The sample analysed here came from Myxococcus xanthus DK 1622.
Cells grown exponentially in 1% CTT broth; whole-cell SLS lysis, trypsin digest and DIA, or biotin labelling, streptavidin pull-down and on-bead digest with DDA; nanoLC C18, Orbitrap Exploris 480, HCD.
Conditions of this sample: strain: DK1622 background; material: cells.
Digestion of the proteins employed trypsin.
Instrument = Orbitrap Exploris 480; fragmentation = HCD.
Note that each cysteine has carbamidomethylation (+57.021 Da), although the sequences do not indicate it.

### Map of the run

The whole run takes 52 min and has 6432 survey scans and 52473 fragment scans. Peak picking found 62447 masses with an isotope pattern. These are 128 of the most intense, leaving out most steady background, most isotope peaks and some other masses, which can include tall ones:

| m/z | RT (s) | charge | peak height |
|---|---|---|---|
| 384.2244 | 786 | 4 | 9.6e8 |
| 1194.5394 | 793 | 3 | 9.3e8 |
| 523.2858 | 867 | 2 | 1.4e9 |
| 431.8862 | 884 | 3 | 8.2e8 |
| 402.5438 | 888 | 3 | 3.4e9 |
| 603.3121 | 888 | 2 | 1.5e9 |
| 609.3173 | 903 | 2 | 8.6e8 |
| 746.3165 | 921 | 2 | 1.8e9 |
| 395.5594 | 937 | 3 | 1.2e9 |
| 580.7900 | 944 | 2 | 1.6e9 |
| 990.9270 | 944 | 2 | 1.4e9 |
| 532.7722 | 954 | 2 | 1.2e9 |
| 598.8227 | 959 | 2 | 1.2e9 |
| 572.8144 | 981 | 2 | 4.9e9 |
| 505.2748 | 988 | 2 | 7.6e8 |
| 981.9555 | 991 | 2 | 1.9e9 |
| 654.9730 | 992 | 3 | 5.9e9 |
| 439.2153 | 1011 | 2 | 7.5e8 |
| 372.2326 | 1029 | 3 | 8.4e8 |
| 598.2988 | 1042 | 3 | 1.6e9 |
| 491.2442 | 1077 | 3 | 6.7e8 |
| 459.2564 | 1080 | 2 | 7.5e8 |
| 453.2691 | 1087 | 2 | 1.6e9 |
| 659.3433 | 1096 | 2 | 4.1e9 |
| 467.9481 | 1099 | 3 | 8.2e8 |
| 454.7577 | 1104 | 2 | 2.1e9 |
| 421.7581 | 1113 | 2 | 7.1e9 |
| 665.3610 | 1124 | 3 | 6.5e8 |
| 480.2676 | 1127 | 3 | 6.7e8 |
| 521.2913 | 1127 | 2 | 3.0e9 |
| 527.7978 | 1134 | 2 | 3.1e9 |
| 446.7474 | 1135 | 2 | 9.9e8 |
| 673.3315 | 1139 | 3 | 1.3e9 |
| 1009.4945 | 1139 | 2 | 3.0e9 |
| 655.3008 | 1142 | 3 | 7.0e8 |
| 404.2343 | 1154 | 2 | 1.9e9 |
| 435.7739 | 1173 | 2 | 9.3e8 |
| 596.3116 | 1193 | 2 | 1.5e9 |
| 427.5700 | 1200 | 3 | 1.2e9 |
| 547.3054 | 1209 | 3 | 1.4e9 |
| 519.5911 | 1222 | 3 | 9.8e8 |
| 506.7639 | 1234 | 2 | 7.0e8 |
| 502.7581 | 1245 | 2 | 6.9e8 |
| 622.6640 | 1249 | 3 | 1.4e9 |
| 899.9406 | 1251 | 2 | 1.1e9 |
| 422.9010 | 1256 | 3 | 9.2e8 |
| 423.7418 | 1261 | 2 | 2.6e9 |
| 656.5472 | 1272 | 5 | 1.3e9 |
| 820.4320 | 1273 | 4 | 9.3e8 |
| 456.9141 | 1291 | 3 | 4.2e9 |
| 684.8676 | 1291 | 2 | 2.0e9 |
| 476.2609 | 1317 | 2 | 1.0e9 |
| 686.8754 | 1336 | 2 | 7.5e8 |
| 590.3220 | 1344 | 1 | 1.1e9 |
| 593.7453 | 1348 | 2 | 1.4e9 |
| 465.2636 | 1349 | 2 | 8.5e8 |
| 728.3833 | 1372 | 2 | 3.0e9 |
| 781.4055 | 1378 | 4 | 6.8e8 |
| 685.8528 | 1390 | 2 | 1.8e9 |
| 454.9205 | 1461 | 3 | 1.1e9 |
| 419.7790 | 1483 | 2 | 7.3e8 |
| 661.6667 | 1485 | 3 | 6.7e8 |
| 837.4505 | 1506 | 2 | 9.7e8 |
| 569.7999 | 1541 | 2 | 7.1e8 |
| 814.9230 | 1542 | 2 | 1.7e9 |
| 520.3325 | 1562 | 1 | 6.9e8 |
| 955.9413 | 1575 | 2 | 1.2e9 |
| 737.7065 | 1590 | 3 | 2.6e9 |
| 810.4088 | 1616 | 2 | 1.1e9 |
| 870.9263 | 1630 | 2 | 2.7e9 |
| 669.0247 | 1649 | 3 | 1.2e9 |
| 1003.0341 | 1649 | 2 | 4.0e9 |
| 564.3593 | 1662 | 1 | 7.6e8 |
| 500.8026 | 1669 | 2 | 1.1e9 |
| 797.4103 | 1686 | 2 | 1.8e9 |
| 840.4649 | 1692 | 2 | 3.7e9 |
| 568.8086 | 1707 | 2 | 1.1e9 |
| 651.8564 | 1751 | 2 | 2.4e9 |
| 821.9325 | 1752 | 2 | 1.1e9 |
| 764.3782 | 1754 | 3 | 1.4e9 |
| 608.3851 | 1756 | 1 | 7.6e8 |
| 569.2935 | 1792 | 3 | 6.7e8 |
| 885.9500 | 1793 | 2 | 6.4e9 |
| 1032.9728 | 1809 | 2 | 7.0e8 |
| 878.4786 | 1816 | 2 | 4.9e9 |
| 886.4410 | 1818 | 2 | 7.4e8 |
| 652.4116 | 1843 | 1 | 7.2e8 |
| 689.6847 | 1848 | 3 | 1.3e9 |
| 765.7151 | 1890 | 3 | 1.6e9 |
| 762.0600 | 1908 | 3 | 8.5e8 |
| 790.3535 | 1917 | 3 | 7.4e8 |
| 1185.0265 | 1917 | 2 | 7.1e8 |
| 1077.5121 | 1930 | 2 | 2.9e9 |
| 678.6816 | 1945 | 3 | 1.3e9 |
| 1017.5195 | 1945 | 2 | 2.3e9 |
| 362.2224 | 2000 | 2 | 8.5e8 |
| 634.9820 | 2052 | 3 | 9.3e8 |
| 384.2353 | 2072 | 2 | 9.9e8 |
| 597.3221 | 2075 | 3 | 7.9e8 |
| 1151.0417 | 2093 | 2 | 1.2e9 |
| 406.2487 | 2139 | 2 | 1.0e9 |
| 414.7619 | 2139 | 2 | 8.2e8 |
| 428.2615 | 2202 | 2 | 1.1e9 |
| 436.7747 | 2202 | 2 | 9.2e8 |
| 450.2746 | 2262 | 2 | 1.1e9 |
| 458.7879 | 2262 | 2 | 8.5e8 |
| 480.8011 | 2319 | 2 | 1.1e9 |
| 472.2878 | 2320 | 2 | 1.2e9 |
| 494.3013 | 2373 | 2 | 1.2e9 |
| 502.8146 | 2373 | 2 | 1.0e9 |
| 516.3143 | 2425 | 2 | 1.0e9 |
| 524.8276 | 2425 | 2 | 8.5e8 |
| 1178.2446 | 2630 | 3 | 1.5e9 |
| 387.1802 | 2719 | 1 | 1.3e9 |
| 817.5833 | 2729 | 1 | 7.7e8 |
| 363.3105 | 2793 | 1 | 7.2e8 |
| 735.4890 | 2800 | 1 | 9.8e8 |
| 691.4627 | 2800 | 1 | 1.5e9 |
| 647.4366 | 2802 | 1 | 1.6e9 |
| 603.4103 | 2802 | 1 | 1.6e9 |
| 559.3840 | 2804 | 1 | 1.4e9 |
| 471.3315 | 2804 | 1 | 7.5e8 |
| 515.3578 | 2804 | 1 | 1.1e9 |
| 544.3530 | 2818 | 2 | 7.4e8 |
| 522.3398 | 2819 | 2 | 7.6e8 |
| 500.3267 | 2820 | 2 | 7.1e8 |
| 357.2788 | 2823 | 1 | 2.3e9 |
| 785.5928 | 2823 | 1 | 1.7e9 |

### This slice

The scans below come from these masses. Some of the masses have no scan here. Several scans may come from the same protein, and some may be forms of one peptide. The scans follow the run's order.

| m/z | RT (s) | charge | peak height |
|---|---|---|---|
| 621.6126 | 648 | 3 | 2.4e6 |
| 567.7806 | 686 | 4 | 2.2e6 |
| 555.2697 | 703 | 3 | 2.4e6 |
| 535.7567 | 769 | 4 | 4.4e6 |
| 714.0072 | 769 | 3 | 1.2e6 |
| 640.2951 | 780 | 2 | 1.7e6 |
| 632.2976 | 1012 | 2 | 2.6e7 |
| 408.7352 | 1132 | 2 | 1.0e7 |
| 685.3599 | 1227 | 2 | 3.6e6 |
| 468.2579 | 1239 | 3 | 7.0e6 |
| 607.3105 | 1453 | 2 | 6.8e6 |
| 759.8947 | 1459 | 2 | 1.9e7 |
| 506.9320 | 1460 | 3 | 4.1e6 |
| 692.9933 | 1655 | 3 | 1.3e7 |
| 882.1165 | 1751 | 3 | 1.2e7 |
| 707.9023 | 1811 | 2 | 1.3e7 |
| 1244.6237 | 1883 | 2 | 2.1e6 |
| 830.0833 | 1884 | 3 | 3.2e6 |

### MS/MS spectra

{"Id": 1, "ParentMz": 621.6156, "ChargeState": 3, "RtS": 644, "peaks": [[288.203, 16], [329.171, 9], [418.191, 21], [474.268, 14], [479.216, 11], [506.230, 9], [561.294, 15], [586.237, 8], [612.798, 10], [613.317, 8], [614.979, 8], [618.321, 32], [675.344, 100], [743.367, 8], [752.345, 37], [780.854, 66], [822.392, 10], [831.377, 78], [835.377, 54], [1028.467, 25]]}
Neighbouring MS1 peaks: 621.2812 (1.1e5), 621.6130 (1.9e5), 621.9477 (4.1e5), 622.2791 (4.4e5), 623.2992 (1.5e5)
Peak labels: y2 +LR (288.203), y4 +GE (474.268), y6 +GS (618.321), y7 +G (675.344), y8 +C (835.377), y8(2+) (418.191), y14(2+) (752.345), y15(2+) +G (780.854), y16(2+) +T (831.377), b9(2+) (479.216), b10 +A (1028.467), y7-H2O(2+) (329.171), b11-NH3(2+) (586.237)
ID: SNTGPRPCSACGGSGELR
Certainty: 99%
Protein: Chaperone protein DnaJ (dnaJ, Q1DEA7)

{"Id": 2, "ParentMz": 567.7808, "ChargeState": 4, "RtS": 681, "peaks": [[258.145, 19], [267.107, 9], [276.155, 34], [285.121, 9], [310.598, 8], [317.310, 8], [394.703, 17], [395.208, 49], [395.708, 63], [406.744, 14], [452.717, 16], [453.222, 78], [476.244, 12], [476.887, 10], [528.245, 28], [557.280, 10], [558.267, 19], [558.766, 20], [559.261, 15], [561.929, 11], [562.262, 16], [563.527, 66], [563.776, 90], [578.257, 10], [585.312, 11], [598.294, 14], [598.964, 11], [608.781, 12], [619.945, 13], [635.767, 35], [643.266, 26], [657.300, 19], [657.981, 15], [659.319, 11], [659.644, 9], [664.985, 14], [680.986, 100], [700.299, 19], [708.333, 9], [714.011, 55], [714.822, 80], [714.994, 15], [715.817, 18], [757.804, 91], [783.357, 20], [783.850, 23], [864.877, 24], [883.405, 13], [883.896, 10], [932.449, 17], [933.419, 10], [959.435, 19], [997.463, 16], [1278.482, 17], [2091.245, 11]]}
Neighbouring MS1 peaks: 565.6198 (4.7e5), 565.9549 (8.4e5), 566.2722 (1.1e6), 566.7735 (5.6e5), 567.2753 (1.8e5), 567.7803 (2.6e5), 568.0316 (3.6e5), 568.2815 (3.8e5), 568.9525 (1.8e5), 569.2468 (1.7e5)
Peak labels: y2 +EK (276.155), y4 +AE (476.244), y11(2+) (608.781), y13(2+) +PD (714.822), y13(3+) (476.887), y14(2+) +H (783.357), y15(2+) +Y (864.877), y17(3+) +LQ (657.300), y18(3+) +A (680.986), y19(3+) +V (714.011), b16(3+) (598.294), b17(2+) +A (932.449), b18(3+) +E (664.985), y2-H2O (258.145), p-NH3(4+) (563.527), p-NH3(4+)+i (563.776)
ID: KVALQYHPDRNPGNSDAEEK
Certainty: 99%
Protein: Chaperone protein DnaJ (dnaJ, Q1DEA7)

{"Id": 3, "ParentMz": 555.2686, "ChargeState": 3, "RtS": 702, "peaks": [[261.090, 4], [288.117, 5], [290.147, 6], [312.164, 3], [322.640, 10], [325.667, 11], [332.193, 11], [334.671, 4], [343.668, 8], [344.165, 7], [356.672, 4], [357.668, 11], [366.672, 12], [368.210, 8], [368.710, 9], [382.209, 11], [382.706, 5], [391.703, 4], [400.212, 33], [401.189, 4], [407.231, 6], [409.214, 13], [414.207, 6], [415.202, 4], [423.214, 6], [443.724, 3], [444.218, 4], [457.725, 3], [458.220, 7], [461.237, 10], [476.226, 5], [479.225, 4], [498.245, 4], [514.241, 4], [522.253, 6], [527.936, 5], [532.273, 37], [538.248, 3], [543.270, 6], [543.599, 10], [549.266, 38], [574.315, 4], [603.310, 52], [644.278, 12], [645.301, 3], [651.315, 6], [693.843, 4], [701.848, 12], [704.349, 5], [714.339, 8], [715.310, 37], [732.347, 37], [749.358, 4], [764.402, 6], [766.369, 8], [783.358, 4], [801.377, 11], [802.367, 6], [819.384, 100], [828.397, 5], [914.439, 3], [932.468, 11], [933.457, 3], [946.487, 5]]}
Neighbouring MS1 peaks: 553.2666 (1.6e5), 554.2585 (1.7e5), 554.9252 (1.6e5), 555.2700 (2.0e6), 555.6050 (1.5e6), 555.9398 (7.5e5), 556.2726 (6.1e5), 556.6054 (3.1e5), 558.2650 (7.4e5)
Peak labels: y3 +NAK (332.193), y4 +E (461.237), y5 +A (532.273), y6 +A (603.310), y8 +SE (819.384), y13(2+) (704.349), b6 (732.347), b6(2+) (366.672), b7(2+) +L (423.214), y7-H2O (714.339), y8-H2O (801.377), y8-NH3 (802.367), y8-H2O(2+) (401.189), b5-NH3 (644.278), b5-NH3(2+) (322.640), b6-NH3 (715.310), b6-H2O(2+) (357.668), b7-NH3 (828.397), b7-H2O(2+) (414.207), b8-H2O (914.439), b8-H2O(2+) (457.725), b8-NH3(2+) (458.220), b9-H2O(2+) (522.253), p-H2O(3+) (549.266), int(SEA) (288.117)
ID: QQKEM(ox)ALSEAAENAK
Certainty: 99%
Protein: Tetratricopeptide repeat protein (MXAN_4208, Q1D4P0)

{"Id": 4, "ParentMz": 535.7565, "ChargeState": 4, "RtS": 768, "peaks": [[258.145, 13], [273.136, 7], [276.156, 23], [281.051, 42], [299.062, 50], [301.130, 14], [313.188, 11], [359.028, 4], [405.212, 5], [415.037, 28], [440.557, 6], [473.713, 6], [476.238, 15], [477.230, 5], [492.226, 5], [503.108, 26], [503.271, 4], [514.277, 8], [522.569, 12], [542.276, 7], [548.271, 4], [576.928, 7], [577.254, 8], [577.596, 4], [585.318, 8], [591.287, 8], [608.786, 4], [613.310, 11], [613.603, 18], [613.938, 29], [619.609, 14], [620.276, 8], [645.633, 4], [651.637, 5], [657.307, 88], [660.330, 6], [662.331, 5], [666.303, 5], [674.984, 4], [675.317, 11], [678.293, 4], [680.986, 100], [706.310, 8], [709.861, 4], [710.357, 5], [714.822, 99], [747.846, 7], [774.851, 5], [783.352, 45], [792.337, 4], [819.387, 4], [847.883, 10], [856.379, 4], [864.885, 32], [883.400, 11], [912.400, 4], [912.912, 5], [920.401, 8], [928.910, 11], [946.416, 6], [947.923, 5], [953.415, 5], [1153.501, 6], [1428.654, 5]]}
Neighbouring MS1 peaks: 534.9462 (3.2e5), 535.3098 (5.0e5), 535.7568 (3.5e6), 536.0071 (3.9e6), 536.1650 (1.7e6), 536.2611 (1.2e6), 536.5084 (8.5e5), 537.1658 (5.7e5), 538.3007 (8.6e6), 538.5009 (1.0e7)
Compared with scan 2, this peptide measures about 128.10 Da lighter. The peaks in common include scan 2's y2, y4, y11(2+), y13(2+), y14(2+), y15(2+), y17(3+) and y18(3+).
Peak labels: y2 +EK (276.156), y4 +AE (476.238), y6 +SD (678.293), y7 +N (792.337), y9 +PG (946.416), y9(2+) (473.713), y11(2+) +RN (608.786), y12(2+) +D (666.303), y13 +P (1428.654), y13(2+) (714.822), y14(2+) +H (783.352), y14(3+) (522.569), y15(2+) +Y (864.885), y15(3+) (576.928), y16(2+) +Q (928.910), y16(3+) (619.609), y17(3+) +L (657.307), y18(3+) +A (680.986), b7(2+) (405.212), y2-H2O (258.145), y13-NH3(2+) (706.310), y14-NH3(2+) (774.851), y15-NH3(2+) (856.379), y16-NH3(2+) (920.401), int(YH-CO) (273.136), int(YH) (301.130), int(ALQ) (313.188), int(LQYH) (542.276)
ID: VALQYHPDRNPGNSDAEEK
Certainty: 99%
Protein: Chaperone protein DnaJ (dnaJ, Q1DEA7)

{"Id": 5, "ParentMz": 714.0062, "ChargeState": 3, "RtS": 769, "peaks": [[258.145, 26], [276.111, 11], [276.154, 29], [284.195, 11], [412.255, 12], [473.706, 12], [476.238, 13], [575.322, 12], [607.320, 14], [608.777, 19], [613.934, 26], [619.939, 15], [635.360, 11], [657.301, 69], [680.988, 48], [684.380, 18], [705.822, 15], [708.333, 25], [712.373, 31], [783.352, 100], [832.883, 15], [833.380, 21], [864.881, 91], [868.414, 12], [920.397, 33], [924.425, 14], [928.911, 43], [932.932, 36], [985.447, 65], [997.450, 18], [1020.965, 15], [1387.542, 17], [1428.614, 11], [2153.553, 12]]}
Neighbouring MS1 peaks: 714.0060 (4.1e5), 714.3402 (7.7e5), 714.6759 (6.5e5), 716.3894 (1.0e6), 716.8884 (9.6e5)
The same neutral mass as scan 4, in a different charge state and at about the same time. Shared peaks include that scan's y2, y4, y9(2+), y11(2+), y14(2+), y15(2+) and y16(2+).
Peak labels: y2 +EK (276.154), y4 +AE (476.238), y9(2+) (473.706), y11(2+) +RN (608.777), y13 +PD (1428.614), y14(2+) +H (783.352), y15(2+) +Y (864.881), y16(2+) +Q (928.911), y17(2+) +L (985.447), y18(2+) +A (1020.965), b3 +VAL (284.195), b4 +Q (412.255), b5 +Y (575.322), b6 +H (712.373), b15(2+) (832.883), b16(2+) +A (868.414), b17(2+) +E (932.932), b18(2+) +E (997.450), y2-H2O (258.145), y12-H2O(2+) (657.301), y13-H2O(2+) (705.822), y16-NH3(2+) (920.397), b17-NH3(2+) (924.425), a6 (684.380), p-NH3(3+) (708.333), b15(2+)+i (833.380)
ID: VALQYHPDRNPGNSDAEEK
Certainty: 99%
Protein: Chaperone protein DnaJ (dnaJ, Q1DEA7)

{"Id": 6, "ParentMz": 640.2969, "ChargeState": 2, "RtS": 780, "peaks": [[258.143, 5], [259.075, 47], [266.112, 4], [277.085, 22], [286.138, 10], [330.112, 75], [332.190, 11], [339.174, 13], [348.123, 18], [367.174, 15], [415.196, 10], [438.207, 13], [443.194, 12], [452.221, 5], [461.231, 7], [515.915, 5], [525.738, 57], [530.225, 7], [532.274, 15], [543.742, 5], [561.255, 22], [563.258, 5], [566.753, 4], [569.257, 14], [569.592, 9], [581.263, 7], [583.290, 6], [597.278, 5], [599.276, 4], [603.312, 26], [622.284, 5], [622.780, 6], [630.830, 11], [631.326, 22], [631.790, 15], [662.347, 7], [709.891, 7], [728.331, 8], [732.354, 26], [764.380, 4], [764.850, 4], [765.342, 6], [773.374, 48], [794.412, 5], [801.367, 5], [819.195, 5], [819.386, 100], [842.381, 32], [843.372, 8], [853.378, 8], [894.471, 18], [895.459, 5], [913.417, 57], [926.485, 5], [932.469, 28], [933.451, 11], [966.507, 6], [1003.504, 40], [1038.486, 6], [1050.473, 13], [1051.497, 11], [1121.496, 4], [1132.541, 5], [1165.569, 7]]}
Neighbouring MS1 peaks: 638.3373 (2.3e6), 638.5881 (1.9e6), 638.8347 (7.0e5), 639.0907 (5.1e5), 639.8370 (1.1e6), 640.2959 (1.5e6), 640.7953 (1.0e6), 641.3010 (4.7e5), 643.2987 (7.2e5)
Against scan 3, this peptide measures about 384.20 Da lighter. The peaks in common include that scan's y3, y4, y5, y6 and y8.
Peak labels: y3 +NAK (332.190), y4 +E (461.231), y5 +A (532.274), y6 +A (603.312), y7 +E (732.354), y8 +S (819.386), y9 +L (932.469), y10 +A (1003.504), b2 +EM(ox) (277.085), b3 +A (348.123), y8-H2O (801.367), y11-H2O (1132.541), b2-H2O (259.075), b3-H2O (330.112), b4-H2O (443.194), b5-H2O (530.225), p-NH3(2+) (631.790)
ID: EM(ox)ALSEAAENAK
Certainty: 99%
Protein: Tetratricopeptide repeat protein (MXAN_4208, Q1D4P0)

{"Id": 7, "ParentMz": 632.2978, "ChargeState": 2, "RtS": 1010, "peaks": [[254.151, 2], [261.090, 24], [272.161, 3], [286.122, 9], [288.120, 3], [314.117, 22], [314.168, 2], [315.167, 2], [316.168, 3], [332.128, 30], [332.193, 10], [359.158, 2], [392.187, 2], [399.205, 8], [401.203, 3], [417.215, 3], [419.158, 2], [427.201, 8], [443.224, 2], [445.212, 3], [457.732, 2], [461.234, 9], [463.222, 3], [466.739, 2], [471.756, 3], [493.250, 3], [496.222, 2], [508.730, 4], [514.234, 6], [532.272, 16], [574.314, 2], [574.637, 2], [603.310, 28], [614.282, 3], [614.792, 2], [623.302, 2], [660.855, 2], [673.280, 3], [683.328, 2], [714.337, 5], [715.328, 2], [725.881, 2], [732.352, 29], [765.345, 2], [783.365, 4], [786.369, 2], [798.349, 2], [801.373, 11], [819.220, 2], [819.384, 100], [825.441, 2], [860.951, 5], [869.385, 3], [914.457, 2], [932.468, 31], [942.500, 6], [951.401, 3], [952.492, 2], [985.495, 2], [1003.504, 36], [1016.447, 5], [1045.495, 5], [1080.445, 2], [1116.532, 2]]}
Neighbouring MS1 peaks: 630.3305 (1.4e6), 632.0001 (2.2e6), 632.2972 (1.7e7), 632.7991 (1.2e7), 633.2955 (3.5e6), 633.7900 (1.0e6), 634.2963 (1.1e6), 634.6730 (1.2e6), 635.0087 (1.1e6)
Compared with scan 6, this peptide measures about 16.00 Da lighter. Recurring here: scan 6's y3, y4, y5, y6, y7, y8, y9 and y10. Shifted by that mass: that scan's b2 to 261.090, b3 to 332.128.
Peak labels: y3 +NAK (332.193), y4 +E (461.234), y5 +A (532.272), y6 +A (603.310), y7 +E (732.352), y8 +S (819.384), y9 +L (932.468), y9(2+) (466.739), y10 +A (1003.504), b2 +EM (261.090), b3 +A (332.128), b4 +L (445.212), y3-NH3 (315.167), y4-H2O (443.224), y7-H2O (714.337), y7-NH3 (715.328), y8-H2O (801.373), y9-H2O (914.457), y9-H2O(2+) (457.732), y10-H2O (985.495), y10-H2O(2+) (493.250), y11-H2O (1116.532), b3-H2O (314.117), b4-H2O (427.201), b5-H2O (514.234), a4 (417.215), int(ALS-H2O) (254.151), int(ALS) (272.161), int(SEA) (288.120), int(MAL) (316.168), int(SEAA) (359.158), int(ALSE) (401.203)
ID: EMALSEAAENAK
Certainty: 99%
Protein: Tetratricopeptide repeat protein (MXAN_4208, Q1D4P0)

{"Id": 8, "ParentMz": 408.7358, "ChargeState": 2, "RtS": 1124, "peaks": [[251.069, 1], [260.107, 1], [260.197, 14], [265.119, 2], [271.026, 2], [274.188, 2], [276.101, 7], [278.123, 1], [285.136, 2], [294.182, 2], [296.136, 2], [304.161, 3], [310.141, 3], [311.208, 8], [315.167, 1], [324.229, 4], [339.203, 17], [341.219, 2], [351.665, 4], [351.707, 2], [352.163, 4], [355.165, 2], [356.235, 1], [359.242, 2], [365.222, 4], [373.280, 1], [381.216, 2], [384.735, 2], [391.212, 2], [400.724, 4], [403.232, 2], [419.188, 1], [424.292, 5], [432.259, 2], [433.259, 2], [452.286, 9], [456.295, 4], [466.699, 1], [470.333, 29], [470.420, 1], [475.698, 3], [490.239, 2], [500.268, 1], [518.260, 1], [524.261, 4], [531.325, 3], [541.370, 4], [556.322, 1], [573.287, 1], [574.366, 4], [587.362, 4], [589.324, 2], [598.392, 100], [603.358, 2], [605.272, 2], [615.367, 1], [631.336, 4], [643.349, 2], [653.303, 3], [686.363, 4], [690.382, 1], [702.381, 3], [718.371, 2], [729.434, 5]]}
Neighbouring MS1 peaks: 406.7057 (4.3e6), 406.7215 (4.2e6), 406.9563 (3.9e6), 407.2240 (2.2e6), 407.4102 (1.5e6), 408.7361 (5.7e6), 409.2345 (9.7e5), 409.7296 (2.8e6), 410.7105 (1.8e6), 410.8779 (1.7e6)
Peak labels: y2 +IK (260.197), y3 +I (373.280), y4 +P (470.333), y5 +A (541.370), y6 +G (598.392), y7 +M (729.434), y7(2+) (365.222), b3 +SMG (276.101), int(MGA) (260.107), int(PII) (324.229), int(GAPI) (339.203)
ID: SMGAPIIK
Certainty: 99%
Protein: Tetratricopeptide repeat protein (MXAN_4208, Q1D4P0)

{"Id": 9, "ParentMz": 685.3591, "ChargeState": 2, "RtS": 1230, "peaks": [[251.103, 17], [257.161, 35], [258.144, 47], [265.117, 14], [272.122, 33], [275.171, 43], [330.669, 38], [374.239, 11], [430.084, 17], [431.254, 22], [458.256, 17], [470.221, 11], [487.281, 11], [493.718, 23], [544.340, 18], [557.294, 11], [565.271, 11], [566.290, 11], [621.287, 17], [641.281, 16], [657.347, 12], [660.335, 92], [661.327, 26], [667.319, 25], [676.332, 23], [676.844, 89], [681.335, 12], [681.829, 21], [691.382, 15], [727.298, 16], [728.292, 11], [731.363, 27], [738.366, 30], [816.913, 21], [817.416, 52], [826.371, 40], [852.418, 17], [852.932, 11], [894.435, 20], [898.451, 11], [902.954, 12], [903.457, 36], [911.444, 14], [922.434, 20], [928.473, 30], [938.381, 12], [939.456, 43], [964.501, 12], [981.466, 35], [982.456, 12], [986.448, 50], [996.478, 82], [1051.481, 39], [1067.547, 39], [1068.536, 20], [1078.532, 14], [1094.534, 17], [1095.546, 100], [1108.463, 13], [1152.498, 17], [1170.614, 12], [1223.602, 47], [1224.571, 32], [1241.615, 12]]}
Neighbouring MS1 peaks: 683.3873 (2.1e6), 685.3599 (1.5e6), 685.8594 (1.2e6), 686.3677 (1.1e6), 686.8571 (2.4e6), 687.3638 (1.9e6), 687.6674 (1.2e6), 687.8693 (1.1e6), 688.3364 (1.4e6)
Peak labels: y2 +QK (275.171), y3 +V (374.239), y5 +LG (544.340), b5 (727.298), b6 +V (826.371), b7 +L (939.456), b8 +G (996.478), b9 +V (1095.546), b10 +Q (1223.602), y2-H2O (257.161), y2-NH3 (258.144), b7-NH3 (922.434), a9 (1067.547), p-NH3(2+) (676.844)
ID: RDYYEVLGVQK
Certainty: 99%
Protein: Chaperone protein DnaJ (dnaJ, Q1DEA7)
Further peaks fit a co-eluting peptide: VPPPKNEPVLSYAPGTTER/3 at m/z 684.70, with y6 (660.335), y7 (731.363), y8 (894.435), y9 (981.466)

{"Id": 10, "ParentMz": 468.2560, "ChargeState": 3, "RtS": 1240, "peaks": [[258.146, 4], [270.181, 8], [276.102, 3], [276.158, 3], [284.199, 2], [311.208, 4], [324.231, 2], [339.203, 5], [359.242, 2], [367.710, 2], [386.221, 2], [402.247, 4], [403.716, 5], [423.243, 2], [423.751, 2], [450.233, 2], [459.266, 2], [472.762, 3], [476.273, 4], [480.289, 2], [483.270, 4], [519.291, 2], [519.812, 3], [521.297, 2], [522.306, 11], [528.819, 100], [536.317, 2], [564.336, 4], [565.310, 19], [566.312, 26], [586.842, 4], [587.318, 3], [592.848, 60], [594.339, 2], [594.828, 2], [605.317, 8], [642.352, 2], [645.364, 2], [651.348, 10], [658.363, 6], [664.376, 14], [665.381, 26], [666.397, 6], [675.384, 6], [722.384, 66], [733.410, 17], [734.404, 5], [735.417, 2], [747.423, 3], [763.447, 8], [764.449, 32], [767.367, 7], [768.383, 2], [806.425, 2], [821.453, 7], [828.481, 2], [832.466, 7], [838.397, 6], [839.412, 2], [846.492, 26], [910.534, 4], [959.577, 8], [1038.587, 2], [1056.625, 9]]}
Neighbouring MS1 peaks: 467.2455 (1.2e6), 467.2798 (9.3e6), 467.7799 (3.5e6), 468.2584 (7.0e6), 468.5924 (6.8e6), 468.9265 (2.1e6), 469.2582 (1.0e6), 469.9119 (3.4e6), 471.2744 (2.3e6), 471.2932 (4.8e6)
Compared with scan 8, the neutral mass is about 586.29 Da heavier. Shared peaks include that scan's b3. Moved by the same mass, divided by the ion's charge: that scan's y2 to 846.492 (y7 here), y3 to 959.577 (y8 here), y4 to 1056.625 (y9 here), y7(2+) to 658.363 (y12(2+) here).
Peak labels: y2 +EK (276.158), y4 +SL (476.273), y5 +E (605.317), y6 +K (733.410), y7 +I (846.492), y7(2+) (423.751), y8 +I (959.577), y8(2+) (480.289), y9 +P (1056.625), y9(2+) (528.819), y10(2+) +A (564.336), y11(2+) +G (592.848), y12(2+) +M (658.363), b3 +SMG (276.102), y2-H2O (258.146), y7-H2O (828.481), y9-H2O(2+) (519.812), int(GAPI) (339.203)
ID: SMGAPIIKESLEK
Certainty: 90%
Protein: Tetratricopeptide repeat protein (MXAN_4208, Q1D4P0)
Further peaks fit a co-eluting peptide: AVVVYLNR/2 at m/z 467.28, with b3 (270.181), y3 (402.247), y4 (565.310), y5 (664.376), y6 (763.447)

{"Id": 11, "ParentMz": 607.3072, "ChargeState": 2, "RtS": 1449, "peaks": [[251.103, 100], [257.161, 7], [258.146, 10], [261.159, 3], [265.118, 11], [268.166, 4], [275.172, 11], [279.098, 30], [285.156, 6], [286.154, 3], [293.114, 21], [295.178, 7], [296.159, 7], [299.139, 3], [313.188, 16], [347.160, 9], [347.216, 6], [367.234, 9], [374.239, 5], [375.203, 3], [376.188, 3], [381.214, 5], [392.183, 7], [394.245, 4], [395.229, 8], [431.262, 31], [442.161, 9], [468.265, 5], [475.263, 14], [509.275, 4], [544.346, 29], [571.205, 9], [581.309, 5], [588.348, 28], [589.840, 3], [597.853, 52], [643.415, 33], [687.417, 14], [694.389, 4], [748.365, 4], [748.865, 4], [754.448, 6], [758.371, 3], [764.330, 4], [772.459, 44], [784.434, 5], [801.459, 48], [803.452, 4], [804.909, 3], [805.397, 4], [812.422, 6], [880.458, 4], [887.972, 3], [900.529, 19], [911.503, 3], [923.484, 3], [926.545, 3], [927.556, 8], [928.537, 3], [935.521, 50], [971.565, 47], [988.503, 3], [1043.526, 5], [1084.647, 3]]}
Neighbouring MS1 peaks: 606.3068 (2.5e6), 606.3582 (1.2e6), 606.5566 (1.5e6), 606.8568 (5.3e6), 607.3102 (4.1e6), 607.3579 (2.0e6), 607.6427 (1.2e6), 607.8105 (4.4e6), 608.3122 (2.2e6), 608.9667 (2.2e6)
Compared with scan 9, this peptide measures about 156.10 Da lighter. Shared peaks include that scan's y2, y3 and y5. Moved by the same mass: that scan's b5 to 571.205 (b4 here).
Peak labels: y2 +QK (275.172), y3 +V (374.239), y4 +G (431.262), y5 +L (544.346), y6 +V (643.415), y7 +E (772.459), y8 +Y (935.521), y8(2+) (468.265), b2 +DY (279.098), b3 +Y (442.161), b4 +E (571.205), y2-H2O (257.161), y2-NH3 (258.146), y7-H2O (754.448), a2 (251.103), int(YE-CO) (265.118), int(GVQ) (285.156), int(YE) (293.114), int(YEV) (392.183)
ID: DYYEVLGVQK
Certainty: 99%
Protein: Chaperone protein DnaJ (dnaJ, Q1DEA7)

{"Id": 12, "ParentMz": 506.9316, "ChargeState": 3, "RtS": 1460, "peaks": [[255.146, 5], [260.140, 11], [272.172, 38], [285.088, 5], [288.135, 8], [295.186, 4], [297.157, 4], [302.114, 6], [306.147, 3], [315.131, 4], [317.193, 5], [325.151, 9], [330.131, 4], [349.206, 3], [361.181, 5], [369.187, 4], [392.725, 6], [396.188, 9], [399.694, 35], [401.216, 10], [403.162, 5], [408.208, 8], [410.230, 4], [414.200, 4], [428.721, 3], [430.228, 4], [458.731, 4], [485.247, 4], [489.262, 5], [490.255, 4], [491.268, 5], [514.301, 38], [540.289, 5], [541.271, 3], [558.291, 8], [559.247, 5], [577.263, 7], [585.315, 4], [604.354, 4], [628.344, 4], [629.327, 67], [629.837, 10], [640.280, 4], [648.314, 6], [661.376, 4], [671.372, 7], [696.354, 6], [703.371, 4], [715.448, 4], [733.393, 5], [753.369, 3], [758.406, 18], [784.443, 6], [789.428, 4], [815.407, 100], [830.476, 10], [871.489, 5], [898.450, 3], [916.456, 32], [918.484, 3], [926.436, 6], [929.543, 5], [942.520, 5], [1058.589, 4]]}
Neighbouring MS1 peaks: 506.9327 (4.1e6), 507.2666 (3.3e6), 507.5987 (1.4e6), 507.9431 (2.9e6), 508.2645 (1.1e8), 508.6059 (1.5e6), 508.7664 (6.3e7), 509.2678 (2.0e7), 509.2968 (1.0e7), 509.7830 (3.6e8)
Peak labels: y4 (430.228), y5 +Q (558.291), y6 +L (671.372), y7 +S (758.406), y8 +L (871.489), y9 +A (942.520), b5 (414.200), b6 +Y (577.263), b4-H2O (325.151), b5-H2O (396.188), b6-H2O (559.247)
ID: EAAAAYALSLQADPK
Certainty: 90%
Protein: Tetratricopeptide repeat protein (MXAN_4208, Q1D4P0)

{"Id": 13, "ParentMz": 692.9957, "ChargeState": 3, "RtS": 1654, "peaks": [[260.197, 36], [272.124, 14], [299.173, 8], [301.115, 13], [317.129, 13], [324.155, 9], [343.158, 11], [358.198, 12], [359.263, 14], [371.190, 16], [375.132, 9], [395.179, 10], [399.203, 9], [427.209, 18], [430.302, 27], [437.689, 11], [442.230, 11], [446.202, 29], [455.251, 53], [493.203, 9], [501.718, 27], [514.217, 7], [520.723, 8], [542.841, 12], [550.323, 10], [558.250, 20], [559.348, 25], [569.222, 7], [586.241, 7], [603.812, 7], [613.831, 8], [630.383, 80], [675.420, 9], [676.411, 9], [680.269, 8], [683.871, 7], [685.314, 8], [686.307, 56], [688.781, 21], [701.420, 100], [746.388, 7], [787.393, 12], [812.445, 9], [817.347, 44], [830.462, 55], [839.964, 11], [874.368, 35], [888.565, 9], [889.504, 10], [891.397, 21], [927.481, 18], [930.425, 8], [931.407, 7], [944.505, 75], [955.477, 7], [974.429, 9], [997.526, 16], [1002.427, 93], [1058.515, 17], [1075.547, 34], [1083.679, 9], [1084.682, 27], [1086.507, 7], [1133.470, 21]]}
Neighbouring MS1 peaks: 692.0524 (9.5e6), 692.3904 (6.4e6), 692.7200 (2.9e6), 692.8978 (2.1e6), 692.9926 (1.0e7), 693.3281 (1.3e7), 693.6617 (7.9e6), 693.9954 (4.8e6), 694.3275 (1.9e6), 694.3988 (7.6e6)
Peak labels: y2 +LK (260.197), y3 +V (359.263), y4 +A (430.302), y5 +E (559.348), y6 +A (630.383), y7 +A (701.420), y8 +E (830.462), y9 +N (944.505), y10 +M (1075.547), b4 (427.209), b5 +M (558.250), b6 +Q (686.307), b7 +M (817.347), b8 +G (874.368), b8(2+) (437.689), b9 +Q (1002.427), b9(2+) (501.718), b10 +M (1133.470), b12(2+) +NE (688.781), y8-H2O (812.445), y9-NH3 (927.481), y10-NH3 (1058.515), b9-NH3(2+) (493.203), b12-NH3(2+) (680.269), a9 (974.429), int(EAA) (272.124), int(QMG) (317.129), int(AAEA) (343.158), int(AEAV) (371.190), int(MNE) (375.132)
ID: AFAHMQMGQMNEAAEAVLK
Certainty: 99%
Protein: Tetratricopeptide repeat protein (MXAN_4208, Q1D4P0)

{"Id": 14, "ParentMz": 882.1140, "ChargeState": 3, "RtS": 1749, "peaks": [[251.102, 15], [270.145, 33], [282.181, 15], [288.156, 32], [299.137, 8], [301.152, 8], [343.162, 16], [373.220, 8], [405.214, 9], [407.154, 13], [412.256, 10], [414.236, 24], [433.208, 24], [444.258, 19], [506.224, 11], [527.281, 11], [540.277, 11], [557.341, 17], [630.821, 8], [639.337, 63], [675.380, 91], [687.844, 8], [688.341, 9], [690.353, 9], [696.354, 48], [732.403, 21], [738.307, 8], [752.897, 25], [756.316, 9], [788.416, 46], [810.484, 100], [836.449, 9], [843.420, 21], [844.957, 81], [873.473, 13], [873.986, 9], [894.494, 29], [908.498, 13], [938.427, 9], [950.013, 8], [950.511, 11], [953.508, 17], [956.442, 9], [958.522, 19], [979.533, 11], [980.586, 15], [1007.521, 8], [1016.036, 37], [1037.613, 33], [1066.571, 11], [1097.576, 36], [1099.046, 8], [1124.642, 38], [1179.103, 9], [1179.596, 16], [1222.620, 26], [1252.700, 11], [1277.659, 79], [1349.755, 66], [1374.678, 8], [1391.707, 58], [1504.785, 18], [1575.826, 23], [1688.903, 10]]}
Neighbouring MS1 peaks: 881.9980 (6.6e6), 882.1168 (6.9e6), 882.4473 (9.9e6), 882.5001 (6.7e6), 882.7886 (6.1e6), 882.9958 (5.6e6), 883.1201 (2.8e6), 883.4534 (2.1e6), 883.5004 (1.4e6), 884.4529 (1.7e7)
Peak labels: y7 (908.498), y8 +A (979.533), y9 +S (1066.571), y11 +PN (1277.659), y11(2+) (639.337), y12 +N (1391.707), y12(2+) (696.354), y13 +I (1504.785), y13(2+) (752.897), y14 +A (1575.826), y14(2+) (788.416), y15 +I (1688.903), y15(2+) (844.957), y16(2+) +V (894.494), y17(2+) +Q (958.522), y18(2+) +D (1016.036), y19(2+) +Y (1097.576), y20(2+) +Y (1179.103), y21(2+) +S (1222.620), b3 +SLS (288.156), b8 (956.442), y11-NH3(2+) (630.821), y12-NH3 (1374.678), y12-NH3(2+) (687.844), y15-NH3(2+) (836.449), y17-NH3(2+) (950.013), y18-NH3(2+) (1007.521), b3-H2O (270.145), b4-H2O (433.208), b8-H2O (938.427), int(SY) (251.102), int(PNS) (299.137), int(DQV) (343.162), int(YDQ) (407.154), int(QVIA) (412.256), int(YDQV) (506.224), y12-NH3(2+)+i (688.341), y17-NH3(2+)+i (950.511), y20(2+)+i (1179.596)
ID: SLSYYDQVIAINPNSANTYLNKR
Certainty: 99%
Protein: Tetratricopeptide repeat protein (MXAN_4208, Q1D4P0)

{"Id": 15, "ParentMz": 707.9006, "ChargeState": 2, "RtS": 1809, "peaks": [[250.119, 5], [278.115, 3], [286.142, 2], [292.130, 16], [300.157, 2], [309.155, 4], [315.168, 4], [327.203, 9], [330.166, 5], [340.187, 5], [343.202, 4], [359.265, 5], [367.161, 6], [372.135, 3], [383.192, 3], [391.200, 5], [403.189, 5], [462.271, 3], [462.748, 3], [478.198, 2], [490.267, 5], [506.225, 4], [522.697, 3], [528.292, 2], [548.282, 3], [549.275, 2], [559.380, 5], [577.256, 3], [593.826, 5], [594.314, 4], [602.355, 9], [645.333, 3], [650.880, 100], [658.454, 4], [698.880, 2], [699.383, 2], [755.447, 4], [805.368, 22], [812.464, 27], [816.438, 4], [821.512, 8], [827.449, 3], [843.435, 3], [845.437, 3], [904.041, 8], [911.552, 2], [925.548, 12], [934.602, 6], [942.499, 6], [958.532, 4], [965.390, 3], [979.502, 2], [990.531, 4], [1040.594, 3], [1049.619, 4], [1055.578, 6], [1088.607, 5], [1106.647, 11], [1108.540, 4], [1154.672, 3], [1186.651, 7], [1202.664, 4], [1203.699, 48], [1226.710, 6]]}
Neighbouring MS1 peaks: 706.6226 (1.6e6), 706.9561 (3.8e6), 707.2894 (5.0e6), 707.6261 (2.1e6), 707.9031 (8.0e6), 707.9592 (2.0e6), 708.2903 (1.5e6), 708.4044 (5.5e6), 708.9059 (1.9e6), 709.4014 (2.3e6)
Peak labels: y3 +IVK (359.265), y5 +TV (559.380), y6 +V (658.454), y7 +Y (821.512), y8 +L (934.602), y9 +D (1049.619), y10 +G (1106.647), y11 +P (1203.699), y11(2+) (602.355), y12(2+) +P (650.880), b4 (309.155), p-NH3(2+) (699.383), int(GDL) (286.142), int(PPGD) (367.161), int(PGDL) (383.192)
ID: GGPPGDLYVTVIVK
Certainty: 99%
Protein: Chaperone protein DnaJ (dnaJ, Q1DEA7)

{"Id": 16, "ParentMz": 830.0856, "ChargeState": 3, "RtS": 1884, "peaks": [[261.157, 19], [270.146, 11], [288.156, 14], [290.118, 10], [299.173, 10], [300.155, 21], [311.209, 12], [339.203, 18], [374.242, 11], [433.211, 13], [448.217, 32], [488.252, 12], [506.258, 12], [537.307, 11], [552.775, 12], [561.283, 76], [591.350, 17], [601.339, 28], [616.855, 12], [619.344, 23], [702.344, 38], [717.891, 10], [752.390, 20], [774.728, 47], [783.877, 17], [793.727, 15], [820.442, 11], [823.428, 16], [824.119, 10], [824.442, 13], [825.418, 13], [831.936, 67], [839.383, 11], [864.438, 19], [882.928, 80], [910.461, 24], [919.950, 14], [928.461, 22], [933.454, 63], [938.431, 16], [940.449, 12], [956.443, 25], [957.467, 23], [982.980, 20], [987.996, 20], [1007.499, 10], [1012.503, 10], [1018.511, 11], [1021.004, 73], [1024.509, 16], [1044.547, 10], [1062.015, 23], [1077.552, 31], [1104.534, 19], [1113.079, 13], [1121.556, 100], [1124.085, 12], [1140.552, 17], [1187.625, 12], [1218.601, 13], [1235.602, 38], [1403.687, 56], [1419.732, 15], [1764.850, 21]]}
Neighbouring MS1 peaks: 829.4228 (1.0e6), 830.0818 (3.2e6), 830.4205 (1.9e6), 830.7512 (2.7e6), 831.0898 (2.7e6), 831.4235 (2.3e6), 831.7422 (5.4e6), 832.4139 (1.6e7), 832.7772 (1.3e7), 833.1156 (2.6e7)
Relative to scan 14, this peptide measures about 156.09 Da lighter. Recurring here: that scan's b3 and b8. Moved by the same mass, divided by the ion's charge: that scan's y8 to 823.428 (y7 here), y11 to 1121.556 (y10 here), y11(2+) to 561.283 (y10(2+) here), y12 to 1235.602 (y11 here), y14 to 1419.732 (y13 here).
Peak labels: y2 +NK (261.157), y3 +L (374.242), y4 +Y (537.307), y6 +NT (752.390), y7 +A (823.428), y8 +S (910.461), y9 +N (1024.509), y10 +P (1121.556), y10(2+) (561.283), y11 +N (1235.602), y13 +AI (1419.732), b3 +SLS (288.156), b8 (956.443), b10 +IA (1140.552), y9-NH3 (1007.499), y10-NH3 (1104.534), y10-NH3(2+) (552.775), b3-H2O (270.146), b4-H2O (433.211), b8-H2O (938.431), int(AIN) (299.173)
ID: SLSYYDQVIAINPNSANTYLNK
Certainty: 99%
Protein: Tetratricopeptide repeat protein (MXAN_4208, Q1D4P0)

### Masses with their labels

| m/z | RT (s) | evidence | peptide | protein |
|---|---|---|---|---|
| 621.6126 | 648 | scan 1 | SNTGPRPCSACGGSGELR | dnaJ |
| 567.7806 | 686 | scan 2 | KVALQYHPDRNPGNSDAEEK | dnaJ |
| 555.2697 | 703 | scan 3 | QQKEM(ox)ALSEAAENAK | Tetratricopeptide repeat protein (Q1D4P0) |
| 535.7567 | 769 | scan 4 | VALQYHPDRNPGNSDAEEK | dnaJ |
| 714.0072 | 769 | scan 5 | VALQYHPDRNPGNSDAEEK | dnaJ |
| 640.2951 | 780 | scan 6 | EM(ox)ALSEAAENAK | Tetratricopeptide repeat protein (Q1D4P0) |
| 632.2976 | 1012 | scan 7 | EMALSEAAENAK | Tetratricopeptide repeat protein (Q1D4P0) |
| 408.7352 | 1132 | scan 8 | SMGAPIIK | Tetratricopeptide repeat protein (Q1D4P0) |
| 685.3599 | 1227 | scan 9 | RDYYEVLGVQK | dnaJ |
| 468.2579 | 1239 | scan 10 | SMGAPIIKESLEK | Tetratricopeptide repeat protein (Q1D4P0) |
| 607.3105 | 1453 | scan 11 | DYYEVLGVQK | dnaJ |
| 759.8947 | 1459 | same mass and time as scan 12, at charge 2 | EAAAAYALSLQADPK | Tetratricopeptide repeat protein (Q1D4P0) |
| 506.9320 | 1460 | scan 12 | EAAAAYALSLQADPK | Tetratricopeptide repeat protein (Q1D4P0) |
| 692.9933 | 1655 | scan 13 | AFAHMQMGQMNEAAEAVLK | Tetratricopeptide repeat protein (Q1D4P0) |
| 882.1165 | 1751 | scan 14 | SLSYYDQVIAINPNSANTYLNKR | Tetratricopeptide repeat protein (Q1D4P0) |
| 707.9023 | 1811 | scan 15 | GGPPGDLYVTVIVK | dnaJ |
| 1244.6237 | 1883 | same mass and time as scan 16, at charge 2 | SLSYYDQVIAINPNSANTYLNK | Tetratricopeptide repeat protein (Q1D4P0) |
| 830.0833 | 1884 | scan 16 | SLSYYDQVIAINPNSANTYLNK | Tetratricopeptide repeat protein (Q1D4P0) |

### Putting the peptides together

- Scans 1, 2, 4, 5, 9, 11 and 15: 6 peptides of Chaperone protein DnaJ (dnaJ, Q1DEA7). These scans cover residues 9-19, 32-51, 161-178 and 245-258 of its 375 residues.
- Scans 3, 6, 7, 8, 10, 12, 13, 14 and 16: 8 peptides of Tetratricopeptide repeat protein (MXAN_4208, Q1D4P0). These scans cover residues 48-62, 71-89, 153-188 and 200-214 of its 261 residues.